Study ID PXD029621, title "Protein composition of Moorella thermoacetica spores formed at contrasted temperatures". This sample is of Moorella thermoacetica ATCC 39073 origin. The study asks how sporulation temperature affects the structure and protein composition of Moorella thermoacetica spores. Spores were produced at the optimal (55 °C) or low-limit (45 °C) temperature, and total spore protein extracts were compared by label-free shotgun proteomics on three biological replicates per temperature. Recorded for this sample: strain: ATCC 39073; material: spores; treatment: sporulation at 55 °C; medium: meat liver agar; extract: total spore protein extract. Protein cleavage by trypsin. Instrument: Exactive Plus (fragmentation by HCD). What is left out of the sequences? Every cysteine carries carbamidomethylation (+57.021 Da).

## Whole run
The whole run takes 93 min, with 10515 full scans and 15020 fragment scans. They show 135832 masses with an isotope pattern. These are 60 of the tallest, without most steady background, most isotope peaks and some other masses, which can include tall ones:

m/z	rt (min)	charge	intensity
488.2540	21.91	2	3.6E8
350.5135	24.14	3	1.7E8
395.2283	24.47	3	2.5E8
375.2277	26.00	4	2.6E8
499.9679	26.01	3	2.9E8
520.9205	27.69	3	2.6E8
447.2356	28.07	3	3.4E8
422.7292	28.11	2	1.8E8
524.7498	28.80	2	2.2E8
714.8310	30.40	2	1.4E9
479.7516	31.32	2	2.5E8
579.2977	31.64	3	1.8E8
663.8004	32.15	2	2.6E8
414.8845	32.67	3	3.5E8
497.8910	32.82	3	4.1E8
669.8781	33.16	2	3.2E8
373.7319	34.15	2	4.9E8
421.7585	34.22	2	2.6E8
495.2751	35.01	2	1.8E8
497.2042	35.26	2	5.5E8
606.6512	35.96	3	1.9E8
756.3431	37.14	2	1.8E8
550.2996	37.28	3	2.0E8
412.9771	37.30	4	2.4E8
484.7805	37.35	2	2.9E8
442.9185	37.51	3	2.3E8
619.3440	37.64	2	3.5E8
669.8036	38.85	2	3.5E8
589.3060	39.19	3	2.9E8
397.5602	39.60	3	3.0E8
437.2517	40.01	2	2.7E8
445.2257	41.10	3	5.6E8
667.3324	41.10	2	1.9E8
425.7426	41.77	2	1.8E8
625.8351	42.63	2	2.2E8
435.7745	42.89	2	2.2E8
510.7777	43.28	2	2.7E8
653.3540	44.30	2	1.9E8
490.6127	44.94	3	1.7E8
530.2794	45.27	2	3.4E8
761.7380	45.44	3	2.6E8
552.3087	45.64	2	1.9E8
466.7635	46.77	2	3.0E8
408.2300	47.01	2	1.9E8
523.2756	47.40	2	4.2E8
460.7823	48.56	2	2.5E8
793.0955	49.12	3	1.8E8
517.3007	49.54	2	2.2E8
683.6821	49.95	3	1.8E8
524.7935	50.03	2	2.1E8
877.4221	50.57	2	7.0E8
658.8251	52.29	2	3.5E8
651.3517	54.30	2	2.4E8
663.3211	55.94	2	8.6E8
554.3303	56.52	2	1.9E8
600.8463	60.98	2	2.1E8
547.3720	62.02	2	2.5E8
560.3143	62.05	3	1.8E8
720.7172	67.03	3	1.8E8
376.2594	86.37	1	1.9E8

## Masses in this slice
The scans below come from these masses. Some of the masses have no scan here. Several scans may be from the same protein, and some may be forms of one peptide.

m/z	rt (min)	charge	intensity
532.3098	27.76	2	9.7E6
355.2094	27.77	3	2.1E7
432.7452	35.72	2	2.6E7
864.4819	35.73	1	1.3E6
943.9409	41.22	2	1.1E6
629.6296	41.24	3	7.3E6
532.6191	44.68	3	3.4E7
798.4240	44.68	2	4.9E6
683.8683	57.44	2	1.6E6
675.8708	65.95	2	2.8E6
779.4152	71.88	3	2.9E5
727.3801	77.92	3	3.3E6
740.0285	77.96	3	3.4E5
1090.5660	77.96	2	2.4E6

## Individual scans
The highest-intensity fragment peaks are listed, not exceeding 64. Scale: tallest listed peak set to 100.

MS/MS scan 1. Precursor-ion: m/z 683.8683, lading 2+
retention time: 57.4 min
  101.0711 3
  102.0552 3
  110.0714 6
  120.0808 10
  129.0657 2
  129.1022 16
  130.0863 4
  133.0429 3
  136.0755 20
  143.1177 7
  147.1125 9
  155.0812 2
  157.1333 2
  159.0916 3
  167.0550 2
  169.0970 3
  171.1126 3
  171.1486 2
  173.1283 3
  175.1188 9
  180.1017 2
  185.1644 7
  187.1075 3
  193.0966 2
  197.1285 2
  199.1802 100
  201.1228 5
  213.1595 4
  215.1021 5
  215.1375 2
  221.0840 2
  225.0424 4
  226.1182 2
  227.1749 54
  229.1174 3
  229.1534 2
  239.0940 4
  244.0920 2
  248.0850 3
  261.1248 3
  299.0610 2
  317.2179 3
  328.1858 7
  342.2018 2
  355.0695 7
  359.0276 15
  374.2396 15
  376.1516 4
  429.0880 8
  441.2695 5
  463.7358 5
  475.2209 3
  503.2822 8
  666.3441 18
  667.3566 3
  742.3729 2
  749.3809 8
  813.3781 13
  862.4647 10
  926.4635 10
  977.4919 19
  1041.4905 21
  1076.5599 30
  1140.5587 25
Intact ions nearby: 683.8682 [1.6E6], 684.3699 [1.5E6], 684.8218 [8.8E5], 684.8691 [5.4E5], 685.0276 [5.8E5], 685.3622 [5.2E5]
Labelled peaks: y1 (147.1125); y3 (317.2179); y4 (374.2396); y5 (503.2822); y6 (666.3441); y7 (813.3781); y8 (926.4635); y8^2+ (463.7358); y9 (1041.4905); y10 (1140.5587); b2 (227.1749); b4 (441.2695); y1-H2O (129.1022); y1-NH3 (130.0863); y7-CH4SO (749.3809); y8-CH4SO (862.4647); y9-CH4SO (977.4919); y10-CH4SO (1076.5599); a2 (199.1802); int. GI-CO (143.1177); int. GI (171.1126); int. IV-CO (185.1644); int. VD-CO (187.1075); int. DL-CO (201.1228); int. IV (213.1595); int. VD (215.1021); int. DL (229.1174); int. EGG (244.0920); int. LM[Oxidation] (261.1248); int. IVD (328.1858); int. DLM[Oxidation] (376.1516); int. VDLM[Oxidation] (475.2209); immonium E (102.0552); immonium Y (136.0755)
Suggested sequence: LIVDLM[Oxidation]YEGGIK
Estimated probability: 0.99

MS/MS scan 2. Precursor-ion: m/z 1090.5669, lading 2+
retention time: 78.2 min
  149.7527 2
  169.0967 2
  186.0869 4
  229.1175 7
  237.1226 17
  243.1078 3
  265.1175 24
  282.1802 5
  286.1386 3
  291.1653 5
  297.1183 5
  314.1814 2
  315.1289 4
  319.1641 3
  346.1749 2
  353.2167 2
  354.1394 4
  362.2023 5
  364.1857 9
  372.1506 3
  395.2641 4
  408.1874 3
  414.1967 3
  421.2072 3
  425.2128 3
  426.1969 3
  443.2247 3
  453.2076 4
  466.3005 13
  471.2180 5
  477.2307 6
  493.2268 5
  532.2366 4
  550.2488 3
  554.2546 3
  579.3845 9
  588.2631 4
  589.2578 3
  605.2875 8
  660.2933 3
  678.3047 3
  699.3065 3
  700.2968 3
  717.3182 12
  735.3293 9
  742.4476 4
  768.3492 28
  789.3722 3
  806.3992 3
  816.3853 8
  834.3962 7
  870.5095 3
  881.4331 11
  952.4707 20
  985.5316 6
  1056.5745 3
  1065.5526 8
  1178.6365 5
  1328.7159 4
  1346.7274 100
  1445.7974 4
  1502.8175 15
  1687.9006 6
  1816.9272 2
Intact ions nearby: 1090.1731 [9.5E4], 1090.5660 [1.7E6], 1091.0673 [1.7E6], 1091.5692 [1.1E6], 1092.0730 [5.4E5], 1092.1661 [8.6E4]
Labelled peaks: y3 (291.1653); y4 (362.2023); y5 (477.2307); y6 (605.2875); y7 (768.3492); y8 (881.4331); y9 (952.4707); y10 (1065.5526); y11 (1178.6365); y13 (1346.7274); y14 (1445.7974); y15 (1502.8175); y17 (1687.9006); y18 (1816.9272); b2 (265.1175); b3 (364.1857); b4 (493.2268); b5 (550.2488); b6 (678.3047); b7 (735.3293); b8 (834.3962); y6-NH3 (588.2631); y13-H2O (1328.7159); b3-H2O (346.1749); b5-H2O (532.2366); b6-H2O (660.2933); b7-H2O (717.3182); b8-H2O (816.3853); a2 (237.1226); a8 (806.3992); int. PA (169.0967); int. GQ (186.0869); int. VE (229.1175); int. GQG (243.1078); int. PAL (282.1802); int. VEG (286.1386); int. EGQ-H2O (297.1183); int. EGQ (315.1289); int. EGQG (372.1506); int. PALI (395.2641); int. VEGQ (414.1967); int. PALIA (466.3005); int. PALIAI (579.3845)
Suggested sequence: TYVEGQGVPALIAIYQDASGK
Estimated probability: 0.99

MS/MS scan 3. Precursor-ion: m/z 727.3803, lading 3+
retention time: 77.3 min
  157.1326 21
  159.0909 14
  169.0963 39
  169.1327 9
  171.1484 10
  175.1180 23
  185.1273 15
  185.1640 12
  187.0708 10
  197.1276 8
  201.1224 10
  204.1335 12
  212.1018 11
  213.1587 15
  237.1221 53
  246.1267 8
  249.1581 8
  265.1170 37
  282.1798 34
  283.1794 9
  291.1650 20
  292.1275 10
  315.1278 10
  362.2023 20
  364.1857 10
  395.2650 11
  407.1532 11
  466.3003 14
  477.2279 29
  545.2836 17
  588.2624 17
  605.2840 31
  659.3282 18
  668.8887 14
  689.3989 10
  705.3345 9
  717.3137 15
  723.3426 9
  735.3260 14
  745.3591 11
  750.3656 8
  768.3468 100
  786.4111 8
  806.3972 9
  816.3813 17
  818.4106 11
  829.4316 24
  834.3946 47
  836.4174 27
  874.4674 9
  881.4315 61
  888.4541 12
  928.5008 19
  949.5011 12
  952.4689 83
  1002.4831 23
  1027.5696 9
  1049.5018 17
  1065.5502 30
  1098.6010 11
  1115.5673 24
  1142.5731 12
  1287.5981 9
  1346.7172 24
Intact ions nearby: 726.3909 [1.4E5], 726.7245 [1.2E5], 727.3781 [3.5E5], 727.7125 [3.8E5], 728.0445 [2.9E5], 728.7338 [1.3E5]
Same neutral mass as scan 2, at another charge. The peaks in common include scan 2's y4, y5, y6, y7, y8, y9, y10 and y13.
Labelled peaks: y2 (204.1335); y3 (291.1650); y4 (362.2023); y5 (477.2279); y6 (605.2840); y7 (768.3468); y8 (881.4315); y9 (952.4689); y10 (1065.5502); y13 (1346.7172); b2 (265.1170); b3 (364.1857); b7 (735.3260); b8 (834.3946); b10 (1002.4831); b11 (1115.5673); y6-NH3 (588.2624); y19-H2O^2+ (949.5011); b7-H2O (717.3137); b8-H2O (816.3813); a2 (237.1221); a8 (806.3972); int. AL-CO (157.1326); int. PA (169.0963); int. VP-CO (169.1327); int. AL (185.1273); int. EG (187.0708); int. VP (197.1276); int. PAL (282.1798); int. YQ (292.1275); int. EGQ (315.1278); int. PALI (395.2650); int. YQD (407.1532); int. PALIA (466.3003)
Suggested sequence: TYVEGQGVPALIAIYQDASGK
Estimated probability: 0.99

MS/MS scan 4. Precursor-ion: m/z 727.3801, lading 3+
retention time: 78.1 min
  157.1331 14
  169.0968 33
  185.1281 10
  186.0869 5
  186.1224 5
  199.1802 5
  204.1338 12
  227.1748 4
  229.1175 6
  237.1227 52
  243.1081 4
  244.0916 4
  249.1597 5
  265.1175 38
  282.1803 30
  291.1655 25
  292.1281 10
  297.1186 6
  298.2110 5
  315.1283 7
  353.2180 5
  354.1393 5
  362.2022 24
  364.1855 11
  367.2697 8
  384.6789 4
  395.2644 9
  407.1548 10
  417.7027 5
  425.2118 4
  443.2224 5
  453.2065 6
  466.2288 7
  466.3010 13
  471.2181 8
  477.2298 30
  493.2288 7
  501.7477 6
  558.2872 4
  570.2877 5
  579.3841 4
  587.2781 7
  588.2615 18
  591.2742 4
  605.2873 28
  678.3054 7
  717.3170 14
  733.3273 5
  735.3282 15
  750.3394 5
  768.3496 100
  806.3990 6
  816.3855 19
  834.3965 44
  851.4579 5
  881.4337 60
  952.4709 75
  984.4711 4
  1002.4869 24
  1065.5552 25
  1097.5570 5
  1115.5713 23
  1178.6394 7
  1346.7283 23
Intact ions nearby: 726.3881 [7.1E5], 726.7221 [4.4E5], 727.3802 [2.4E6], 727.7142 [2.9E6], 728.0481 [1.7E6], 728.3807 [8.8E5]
The same precursor as scan 3. Recurring here: scan 3's y4, y5, y6, y7, y8, y9, y10 and y13.
Labelled peaks: y2 (204.1338); y3 (291.1655); y4 (362.2022); y5 (477.2298); y6 (605.2873); y7 (768.3496); y7^2+ (384.6789); y8 (881.4337); y9 (952.4709); y10 (1065.5552); y11 (1178.6394); y13 (1346.7283); b2 (265.1175); b3 (364.1855); b4 (493.2288); b6 (678.3054); b7 (735.3282); b8 (834.3965); b10 (1002.4869); b11 (1115.5713); y2-H2O (186.1224); y6-H2O (587.2781); y6-NH3 (588.2615); y7-H2O (750.3394); b7-H2O (717.3170); b8-H2O (816.3855); b10-H2O (984.4711); b11-H2O (1097.5570); a2 (237.1227); a8 (806.3990); int. AL-CO (157.1331); int. PA (169.0968); int. AL (185.1281); int. GQ (186.0869); int. LI-CO (199.1802); int. LI (227.1748); int. VE (229.1175); int. GQG (243.1081); int. QD (244.0916); int. PAL (282.1803); int. YQ (292.1281); int. EGQ-H2O (297.1186); int. ALI (298.2110); int. EGQ (315.1283); int. PALI (395.2644); int. YQD (407.1548); int. PALIA (466.3010); int. PALIAI (579.3841)
Suggested sequence: TYVEGQGVPALIAIYQDASGK
Estimated probability: 0.99

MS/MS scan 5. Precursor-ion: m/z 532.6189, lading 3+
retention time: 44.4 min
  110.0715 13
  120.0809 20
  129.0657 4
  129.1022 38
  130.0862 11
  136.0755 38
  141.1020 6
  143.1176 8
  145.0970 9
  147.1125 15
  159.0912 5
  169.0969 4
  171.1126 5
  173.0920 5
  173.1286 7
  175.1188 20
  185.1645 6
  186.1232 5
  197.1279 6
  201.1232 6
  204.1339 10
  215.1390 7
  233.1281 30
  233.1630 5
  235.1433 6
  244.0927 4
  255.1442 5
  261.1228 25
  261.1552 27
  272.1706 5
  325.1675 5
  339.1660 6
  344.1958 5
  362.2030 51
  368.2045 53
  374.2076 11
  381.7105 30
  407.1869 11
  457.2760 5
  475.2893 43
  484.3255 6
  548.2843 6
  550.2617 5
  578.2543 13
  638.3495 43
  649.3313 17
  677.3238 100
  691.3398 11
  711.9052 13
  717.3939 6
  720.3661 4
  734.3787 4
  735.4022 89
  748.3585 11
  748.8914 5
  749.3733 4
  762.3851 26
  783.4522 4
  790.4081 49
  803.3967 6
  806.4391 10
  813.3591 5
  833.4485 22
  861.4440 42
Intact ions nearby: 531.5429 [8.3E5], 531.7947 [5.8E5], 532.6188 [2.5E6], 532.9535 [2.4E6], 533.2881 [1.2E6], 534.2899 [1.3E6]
Labelled peaks: y1 (147.1125); y2 (204.1339); y3 (261.1552); y4 (362.2030); y5 (475.2893); y6 (638.3495); y7 (735.4022); y7^2+ (368.2045); y8 (806.4391); y13^2+ (748.8914); b4 (548.2843); b5 (677.3238); b5^2+ (339.1660); b6 (790.4081); b7 (861.4440); y1-H2O (129.1022); y1-NH3 (130.0862); y2-H2O (186.1232); y4-H2O (344.1958); y4-NH3^2+ (173.0920); y5-H2O (457.2760); y7-H2O (717.3939); a2 (235.1433); a5 (649.3313); a7 (833.4485); int. AP-CO (141.1020); int. AP (169.0969); int. LT-H2O (197.1279); int. LT (215.1390); int. PY-CO (233.1281); int. PY (261.1228); int. PYL (374.2076); int. YREE (578.2543); immonium Y (136.0755)
Suggested sequence: VYREEIAPYLTGGK
Estimated probability: 0.99

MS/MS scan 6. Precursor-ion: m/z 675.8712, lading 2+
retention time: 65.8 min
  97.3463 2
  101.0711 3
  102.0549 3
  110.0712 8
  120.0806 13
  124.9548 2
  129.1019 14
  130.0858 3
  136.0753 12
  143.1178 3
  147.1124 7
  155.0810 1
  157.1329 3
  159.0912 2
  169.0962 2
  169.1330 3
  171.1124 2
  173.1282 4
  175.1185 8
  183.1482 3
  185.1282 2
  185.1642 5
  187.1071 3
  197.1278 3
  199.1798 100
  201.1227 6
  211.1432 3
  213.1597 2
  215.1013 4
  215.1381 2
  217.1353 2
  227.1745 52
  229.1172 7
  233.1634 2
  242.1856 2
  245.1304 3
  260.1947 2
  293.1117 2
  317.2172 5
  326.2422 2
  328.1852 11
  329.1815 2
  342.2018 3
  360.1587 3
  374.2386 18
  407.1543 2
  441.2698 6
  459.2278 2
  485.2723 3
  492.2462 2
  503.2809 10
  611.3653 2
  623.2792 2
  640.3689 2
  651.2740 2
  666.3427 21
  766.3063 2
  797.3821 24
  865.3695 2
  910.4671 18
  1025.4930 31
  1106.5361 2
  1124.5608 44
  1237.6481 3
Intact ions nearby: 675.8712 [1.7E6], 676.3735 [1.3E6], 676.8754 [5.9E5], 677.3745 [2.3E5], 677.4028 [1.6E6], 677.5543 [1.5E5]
Relative to scan 1, the neutral mass is about 15.99 Da lighter. Recurring here: scan 1's b2, b4, y1, y3, y4, y5 and y6. Moved by the same mass: scan 1's y7 to 797.3821, y8 to 910.4671, y9 to 1025.4930, y10 to 1124.5608.
Labelled peaks: y1 (147.1124); y2 (260.1947); y3 (317.2172); y4 (374.2386); y5 (503.2809); y6 (666.3427); y7 (797.3821); y8 (910.4671); y9 (1025.4930); y10 (1124.5608); y11 (1237.6481); b2 (227.1745); b3 (326.2422); b4 (441.2698); y1-H2O (129.1019); y1-NH3 (130.0858); y2-H2O (242.1856); y5-H2O (485.2723); a2 (199.1798); int. GI-CO (143.1178); int. GI (171.1124); int. IV-CO (185.1642); int. VD-CO (187.1071); int. DL-CO (201.1227); int. IV (213.1597); int. VD (215.1013); int. LM-CO (217.1353); int. DL (229.1172); int. LM (245.1304); int. YE (293.1117); int. IVD (328.1852); int. DLM (360.1587); int. YEGG (407.1543); int. VDLM (459.2278); immonium E (102.0549); immonium Y (136.0753)
Suggested sequence: LIVDLMYEGGIK
Estimated probability: 0.99

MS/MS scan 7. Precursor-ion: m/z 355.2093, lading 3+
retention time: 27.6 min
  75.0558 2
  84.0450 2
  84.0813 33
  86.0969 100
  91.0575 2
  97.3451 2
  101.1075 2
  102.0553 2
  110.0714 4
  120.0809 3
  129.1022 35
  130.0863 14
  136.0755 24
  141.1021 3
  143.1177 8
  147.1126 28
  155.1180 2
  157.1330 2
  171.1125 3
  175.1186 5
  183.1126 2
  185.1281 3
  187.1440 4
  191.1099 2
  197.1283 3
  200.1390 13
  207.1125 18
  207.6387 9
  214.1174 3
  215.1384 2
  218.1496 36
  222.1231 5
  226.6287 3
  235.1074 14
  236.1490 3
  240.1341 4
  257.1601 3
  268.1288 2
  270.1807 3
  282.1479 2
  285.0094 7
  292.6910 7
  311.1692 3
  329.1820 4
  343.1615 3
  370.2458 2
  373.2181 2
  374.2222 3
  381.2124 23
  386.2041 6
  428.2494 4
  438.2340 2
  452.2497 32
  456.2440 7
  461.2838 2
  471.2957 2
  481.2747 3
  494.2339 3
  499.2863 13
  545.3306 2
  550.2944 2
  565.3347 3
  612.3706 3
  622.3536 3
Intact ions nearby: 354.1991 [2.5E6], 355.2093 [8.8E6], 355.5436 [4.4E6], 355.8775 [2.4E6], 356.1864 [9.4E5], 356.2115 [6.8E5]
Labelled peaks: y1 (147.1126); y2 (218.1496); y3 (381.2124); y3^2+ (191.1099); y4 (452.2497); y4^2+ (226.6287); y5 (565.3347); y6 (622.3536); b2 (200.1390); b3 (329.1820); b5 (499.2863); b6 (612.3706); y1-H2O (129.1022); y1-NH3 (130.0863); b2-NH3 (183.1126); b3-H2O (311.1692); b5-H2O (481.2747); int. IG-CO (143.1177); int. LA-CO (157.1330); int. IG (171.1125); int. LA (185.1281); int. AY-CO (207.1125); int. AY (235.1074); int. KEIG (428.2494); immonium E-H2O (84.0450); immonium K-NH3 (84.0813); immonium L/I (86.0969); immonium K (101.1075); immonium E (102.0553); immonium Y (136.0755)
Suggested sequence: AKEIGLAYAK
Estimated probability: 0.99

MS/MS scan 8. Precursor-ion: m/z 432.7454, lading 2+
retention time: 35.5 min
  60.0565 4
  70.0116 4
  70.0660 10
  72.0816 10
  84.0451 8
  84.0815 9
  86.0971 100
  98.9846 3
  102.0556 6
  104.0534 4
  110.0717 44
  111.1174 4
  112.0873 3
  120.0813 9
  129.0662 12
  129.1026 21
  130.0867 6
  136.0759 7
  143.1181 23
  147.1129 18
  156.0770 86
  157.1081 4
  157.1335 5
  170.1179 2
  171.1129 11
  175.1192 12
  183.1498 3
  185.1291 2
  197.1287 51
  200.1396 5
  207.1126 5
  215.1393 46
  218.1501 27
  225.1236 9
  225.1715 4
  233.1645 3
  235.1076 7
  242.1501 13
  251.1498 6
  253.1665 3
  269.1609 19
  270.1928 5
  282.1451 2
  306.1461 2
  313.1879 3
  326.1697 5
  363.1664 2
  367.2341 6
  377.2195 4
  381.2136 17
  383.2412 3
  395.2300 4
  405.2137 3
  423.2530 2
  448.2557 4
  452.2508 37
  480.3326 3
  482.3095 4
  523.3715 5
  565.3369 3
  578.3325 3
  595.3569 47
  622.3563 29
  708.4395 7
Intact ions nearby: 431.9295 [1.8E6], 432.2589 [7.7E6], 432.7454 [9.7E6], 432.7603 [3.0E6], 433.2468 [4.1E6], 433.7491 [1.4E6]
Compared with scan 7, the neutral mass is about 199.13 Da lighter. Recurring here: that scan's y1, y2, y3, y4, y5 and y6.
Labelled peaks: y1 (147.1129); y2 (218.1501); y3 (381.2136); y4 (452.2508); y5 (565.3369); y6 (622.3563); y1-H2O (129.1026); y1-NH3 (130.0867); y2-H2O (200.1396); b2-H2O (225.1236); b3-H2O (282.1451); b4-H2O (395.2300); a1 (102.0556); a2 (215.1393); int. GLA (242.1501); int. AYA (306.1461); int. GLAY (405.2137); immonium E-H2O (84.0451); immonium K-NH3 (84.0815); immonium L/I (86.0971); immonium Y (136.0759)
Suggested sequence: EIGLAYAK
Estimated probability: 0.99

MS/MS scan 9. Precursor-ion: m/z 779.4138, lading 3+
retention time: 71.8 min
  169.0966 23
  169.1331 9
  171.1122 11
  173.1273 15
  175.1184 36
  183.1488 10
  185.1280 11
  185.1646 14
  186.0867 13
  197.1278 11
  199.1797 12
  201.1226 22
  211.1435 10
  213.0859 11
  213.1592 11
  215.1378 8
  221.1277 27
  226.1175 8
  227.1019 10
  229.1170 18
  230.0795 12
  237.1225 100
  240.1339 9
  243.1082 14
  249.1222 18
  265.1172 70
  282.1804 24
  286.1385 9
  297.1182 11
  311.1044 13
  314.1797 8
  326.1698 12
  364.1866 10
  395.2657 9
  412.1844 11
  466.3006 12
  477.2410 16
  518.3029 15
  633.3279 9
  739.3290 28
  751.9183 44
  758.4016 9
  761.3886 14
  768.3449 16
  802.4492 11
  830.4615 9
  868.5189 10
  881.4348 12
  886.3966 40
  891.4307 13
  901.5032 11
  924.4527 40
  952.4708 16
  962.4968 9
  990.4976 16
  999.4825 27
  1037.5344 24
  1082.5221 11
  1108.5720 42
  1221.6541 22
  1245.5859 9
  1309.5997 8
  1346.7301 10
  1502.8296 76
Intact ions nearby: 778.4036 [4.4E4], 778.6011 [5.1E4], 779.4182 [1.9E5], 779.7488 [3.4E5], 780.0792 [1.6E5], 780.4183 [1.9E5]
Labelled peaks: no ion series assigned
Suggested sequence: no reliable match

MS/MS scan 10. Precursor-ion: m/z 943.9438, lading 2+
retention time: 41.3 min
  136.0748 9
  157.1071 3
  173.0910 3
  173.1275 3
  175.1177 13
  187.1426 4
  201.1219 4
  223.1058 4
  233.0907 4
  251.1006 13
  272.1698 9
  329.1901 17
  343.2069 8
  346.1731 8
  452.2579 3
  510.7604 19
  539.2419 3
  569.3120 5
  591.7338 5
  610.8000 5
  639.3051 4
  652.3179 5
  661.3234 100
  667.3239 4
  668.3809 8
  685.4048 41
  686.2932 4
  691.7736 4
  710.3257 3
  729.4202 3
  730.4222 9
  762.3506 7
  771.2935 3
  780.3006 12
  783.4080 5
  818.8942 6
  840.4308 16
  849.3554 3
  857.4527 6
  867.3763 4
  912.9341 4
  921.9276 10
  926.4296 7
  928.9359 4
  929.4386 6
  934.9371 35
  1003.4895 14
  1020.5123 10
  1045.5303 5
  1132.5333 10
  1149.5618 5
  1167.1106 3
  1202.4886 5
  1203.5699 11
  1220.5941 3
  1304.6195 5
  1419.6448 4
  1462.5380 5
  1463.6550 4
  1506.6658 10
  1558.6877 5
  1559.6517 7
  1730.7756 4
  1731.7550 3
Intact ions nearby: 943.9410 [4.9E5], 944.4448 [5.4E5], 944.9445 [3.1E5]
Labelled peaks: y1 (175.1177); y2 (272.1698); y3 (329.1901); y6 (685.4048); y8 (857.4527); y9 (1020.5123); y9^2+ (510.7604); y10 (1149.5618); y11 (1220.5941); y11^2+ (610.8000); y12^2+ (661.3234); y14^2+ (762.3506); y15^2+ (818.8942); b2 (251.1006); b14 (1558.6877); y1-H2O (157.1071); y5-NH3 (569.3120); y6-NH3 (668.3809); y7-NH3 (783.4080); y8-NH3 (840.4308); y9-NH3 (1003.4895); y10-NH3 (1132.5333); y11-NH3 (1203.5699); y12-NH3 (1304.6195); y12-H2O^2+ (652.3179); y13-NH3 (1419.6448); y13-NH3^2+ (710.3257); y14-NH3 (1506.6658); b2-H2O (233.0907); b3-H2O (346.1731); b8-H2O (849.3554); a2 (223.1058); parent-H2O^2+ (934.9371); int. TA (173.0910); int. SI-CO (173.1275); int. SI (201.1219); immonium Y (136.0748)
Suggested sequence: YSISDTAEYGDVTRGPR
Estimated probability: 0.99

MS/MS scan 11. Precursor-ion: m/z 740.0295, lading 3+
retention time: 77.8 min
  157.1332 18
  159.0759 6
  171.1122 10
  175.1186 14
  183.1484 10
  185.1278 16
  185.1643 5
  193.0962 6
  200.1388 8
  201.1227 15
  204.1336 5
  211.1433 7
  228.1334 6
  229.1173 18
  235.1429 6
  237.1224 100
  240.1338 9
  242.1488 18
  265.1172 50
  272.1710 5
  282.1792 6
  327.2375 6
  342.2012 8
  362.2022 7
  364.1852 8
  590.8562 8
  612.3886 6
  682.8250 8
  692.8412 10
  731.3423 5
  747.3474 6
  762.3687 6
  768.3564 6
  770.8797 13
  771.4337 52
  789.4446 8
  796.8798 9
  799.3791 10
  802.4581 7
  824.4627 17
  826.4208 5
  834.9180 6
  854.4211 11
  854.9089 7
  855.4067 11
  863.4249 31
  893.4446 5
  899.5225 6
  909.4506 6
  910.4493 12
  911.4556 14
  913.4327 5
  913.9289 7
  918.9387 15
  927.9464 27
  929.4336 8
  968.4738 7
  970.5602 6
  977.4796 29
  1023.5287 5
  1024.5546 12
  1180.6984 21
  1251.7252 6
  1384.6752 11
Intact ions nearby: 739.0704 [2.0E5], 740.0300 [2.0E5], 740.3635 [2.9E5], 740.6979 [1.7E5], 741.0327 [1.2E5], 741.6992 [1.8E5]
Labelled peaks: y2 (204.1336); y4 (362.2022); y13 (1384.6752); y13^2+ (692.8412); y15^2+ (770.8797); y16^2+ (834.9180); y17^2+ (863.4249); y18^2+ (927.9464); y19^2+ (977.4796); b2 (265.1172); b3 (364.1852); y15-NH3^2+ (762.3687); y17-H2O^2+ (854.4211); y17-NH3^2+ (854.9089); y18-H2O^2+ (918.9387); y19-H2O^2+ (968.4738); b9-H2O (913.4327); a2 (237.1224); int. AL-CO (157.1332); int. AS (159.0759); int. AL (185.1278); int. VE-CO (201.1227); int. VE (229.1173); int. PAL (282.1792); y17-NH3^2+ isotope (855.4067)
Suggested sequence: TYVEGQGVPALIAIYQDASGK + a calcium ion in place of two protons (+37.947 Da) (site open)
Estimated probability: 0.40

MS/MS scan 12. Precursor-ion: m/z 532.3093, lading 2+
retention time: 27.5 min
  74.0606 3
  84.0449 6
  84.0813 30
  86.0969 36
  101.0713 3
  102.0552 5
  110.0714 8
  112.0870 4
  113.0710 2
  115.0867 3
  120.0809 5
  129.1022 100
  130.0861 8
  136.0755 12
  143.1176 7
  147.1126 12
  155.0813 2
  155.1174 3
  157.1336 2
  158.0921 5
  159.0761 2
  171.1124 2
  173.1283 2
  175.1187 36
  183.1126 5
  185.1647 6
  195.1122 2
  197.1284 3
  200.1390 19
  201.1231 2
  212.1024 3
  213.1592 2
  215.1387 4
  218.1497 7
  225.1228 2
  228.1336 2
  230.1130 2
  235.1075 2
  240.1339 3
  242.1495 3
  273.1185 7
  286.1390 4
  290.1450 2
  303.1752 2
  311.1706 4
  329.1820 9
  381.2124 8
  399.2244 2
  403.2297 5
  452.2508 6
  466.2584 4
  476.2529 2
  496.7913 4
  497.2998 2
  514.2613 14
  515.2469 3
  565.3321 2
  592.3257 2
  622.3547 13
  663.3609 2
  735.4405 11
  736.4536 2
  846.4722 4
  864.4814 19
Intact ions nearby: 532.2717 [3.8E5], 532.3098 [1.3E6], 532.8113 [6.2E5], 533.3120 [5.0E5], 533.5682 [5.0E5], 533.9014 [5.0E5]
The same neutral mass as scan 7, in a different charge state and at about the same time. Recurring here: scan 7's b2, b3, y1, y2, y3, y4, y5 and y6.
Labelled peaks: y1 (147.1126); y2 (218.1497); y3 (381.2124); y4 (452.2508); y5 (565.3321); y6 (622.3547); y7 (735.4405); y8 (864.4814); y9^2+ (496.7913); b2 (200.1390); b3 (329.1820); b8 (846.4722); y1-H2O (129.1022); y1-NH3 (130.0861); y2-NH3 (201.1231); b2-NH3 (183.1126); b3-H2O (311.1706); int. GLA (242.1495); immonium E-H2O (84.0449); immonium K-NH3 (84.0813); immonium L/I (86.0969); immonium E (102.0552); immonium Y (136.0755)
Suggested sequence: AKEIGLAYAK
Estimated probability: 0.99

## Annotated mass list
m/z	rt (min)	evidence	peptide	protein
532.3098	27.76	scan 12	AKEIGLAYAK	ilvC
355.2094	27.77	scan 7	AKEIGLAYAK	ilvC
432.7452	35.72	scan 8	EIGLAYAK	ilvC
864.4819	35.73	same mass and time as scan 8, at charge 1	EIGLAYAK	ilvC
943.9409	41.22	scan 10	YSISDTAEYGDVTRGPR	ilvC
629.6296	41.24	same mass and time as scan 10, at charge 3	YSISDTAEYGDVTRGPR	ilvC
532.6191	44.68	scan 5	VYREEIAPYLTGGK	ilvC
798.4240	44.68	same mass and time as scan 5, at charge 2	VYREEIAPYLTGGK	ilvC
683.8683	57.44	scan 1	LIVDLM[Oxidation]YEGGIK	ilvC
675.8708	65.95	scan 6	LIVDLMYEGGIK	ilvC
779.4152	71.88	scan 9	unlabelled	-
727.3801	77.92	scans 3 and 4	TYVEGQGVPALIAIYQDASGK	ilvC
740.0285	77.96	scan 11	TYVEGQGVPALIAIYQDASGK with a calcium ion in place of two protons (+37.947 Da) (unlocalised) (only a guess)	ilvC, if the peptide is right
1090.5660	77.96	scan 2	TYVEGQGVPALIAIYQDASGK	ilvC

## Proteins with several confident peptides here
- Scans 1, 2, 3, 4, 5, 6, 7, 8, 10 and 12: 6 peptides of Ketol-acid reductoisomerase (NADP(+)) (ilvC, Q2RIS6). These scans cover residues 89-102, 140-170, 234-245 and 249-265 of its 330 residues. Scan 11 may belong here too.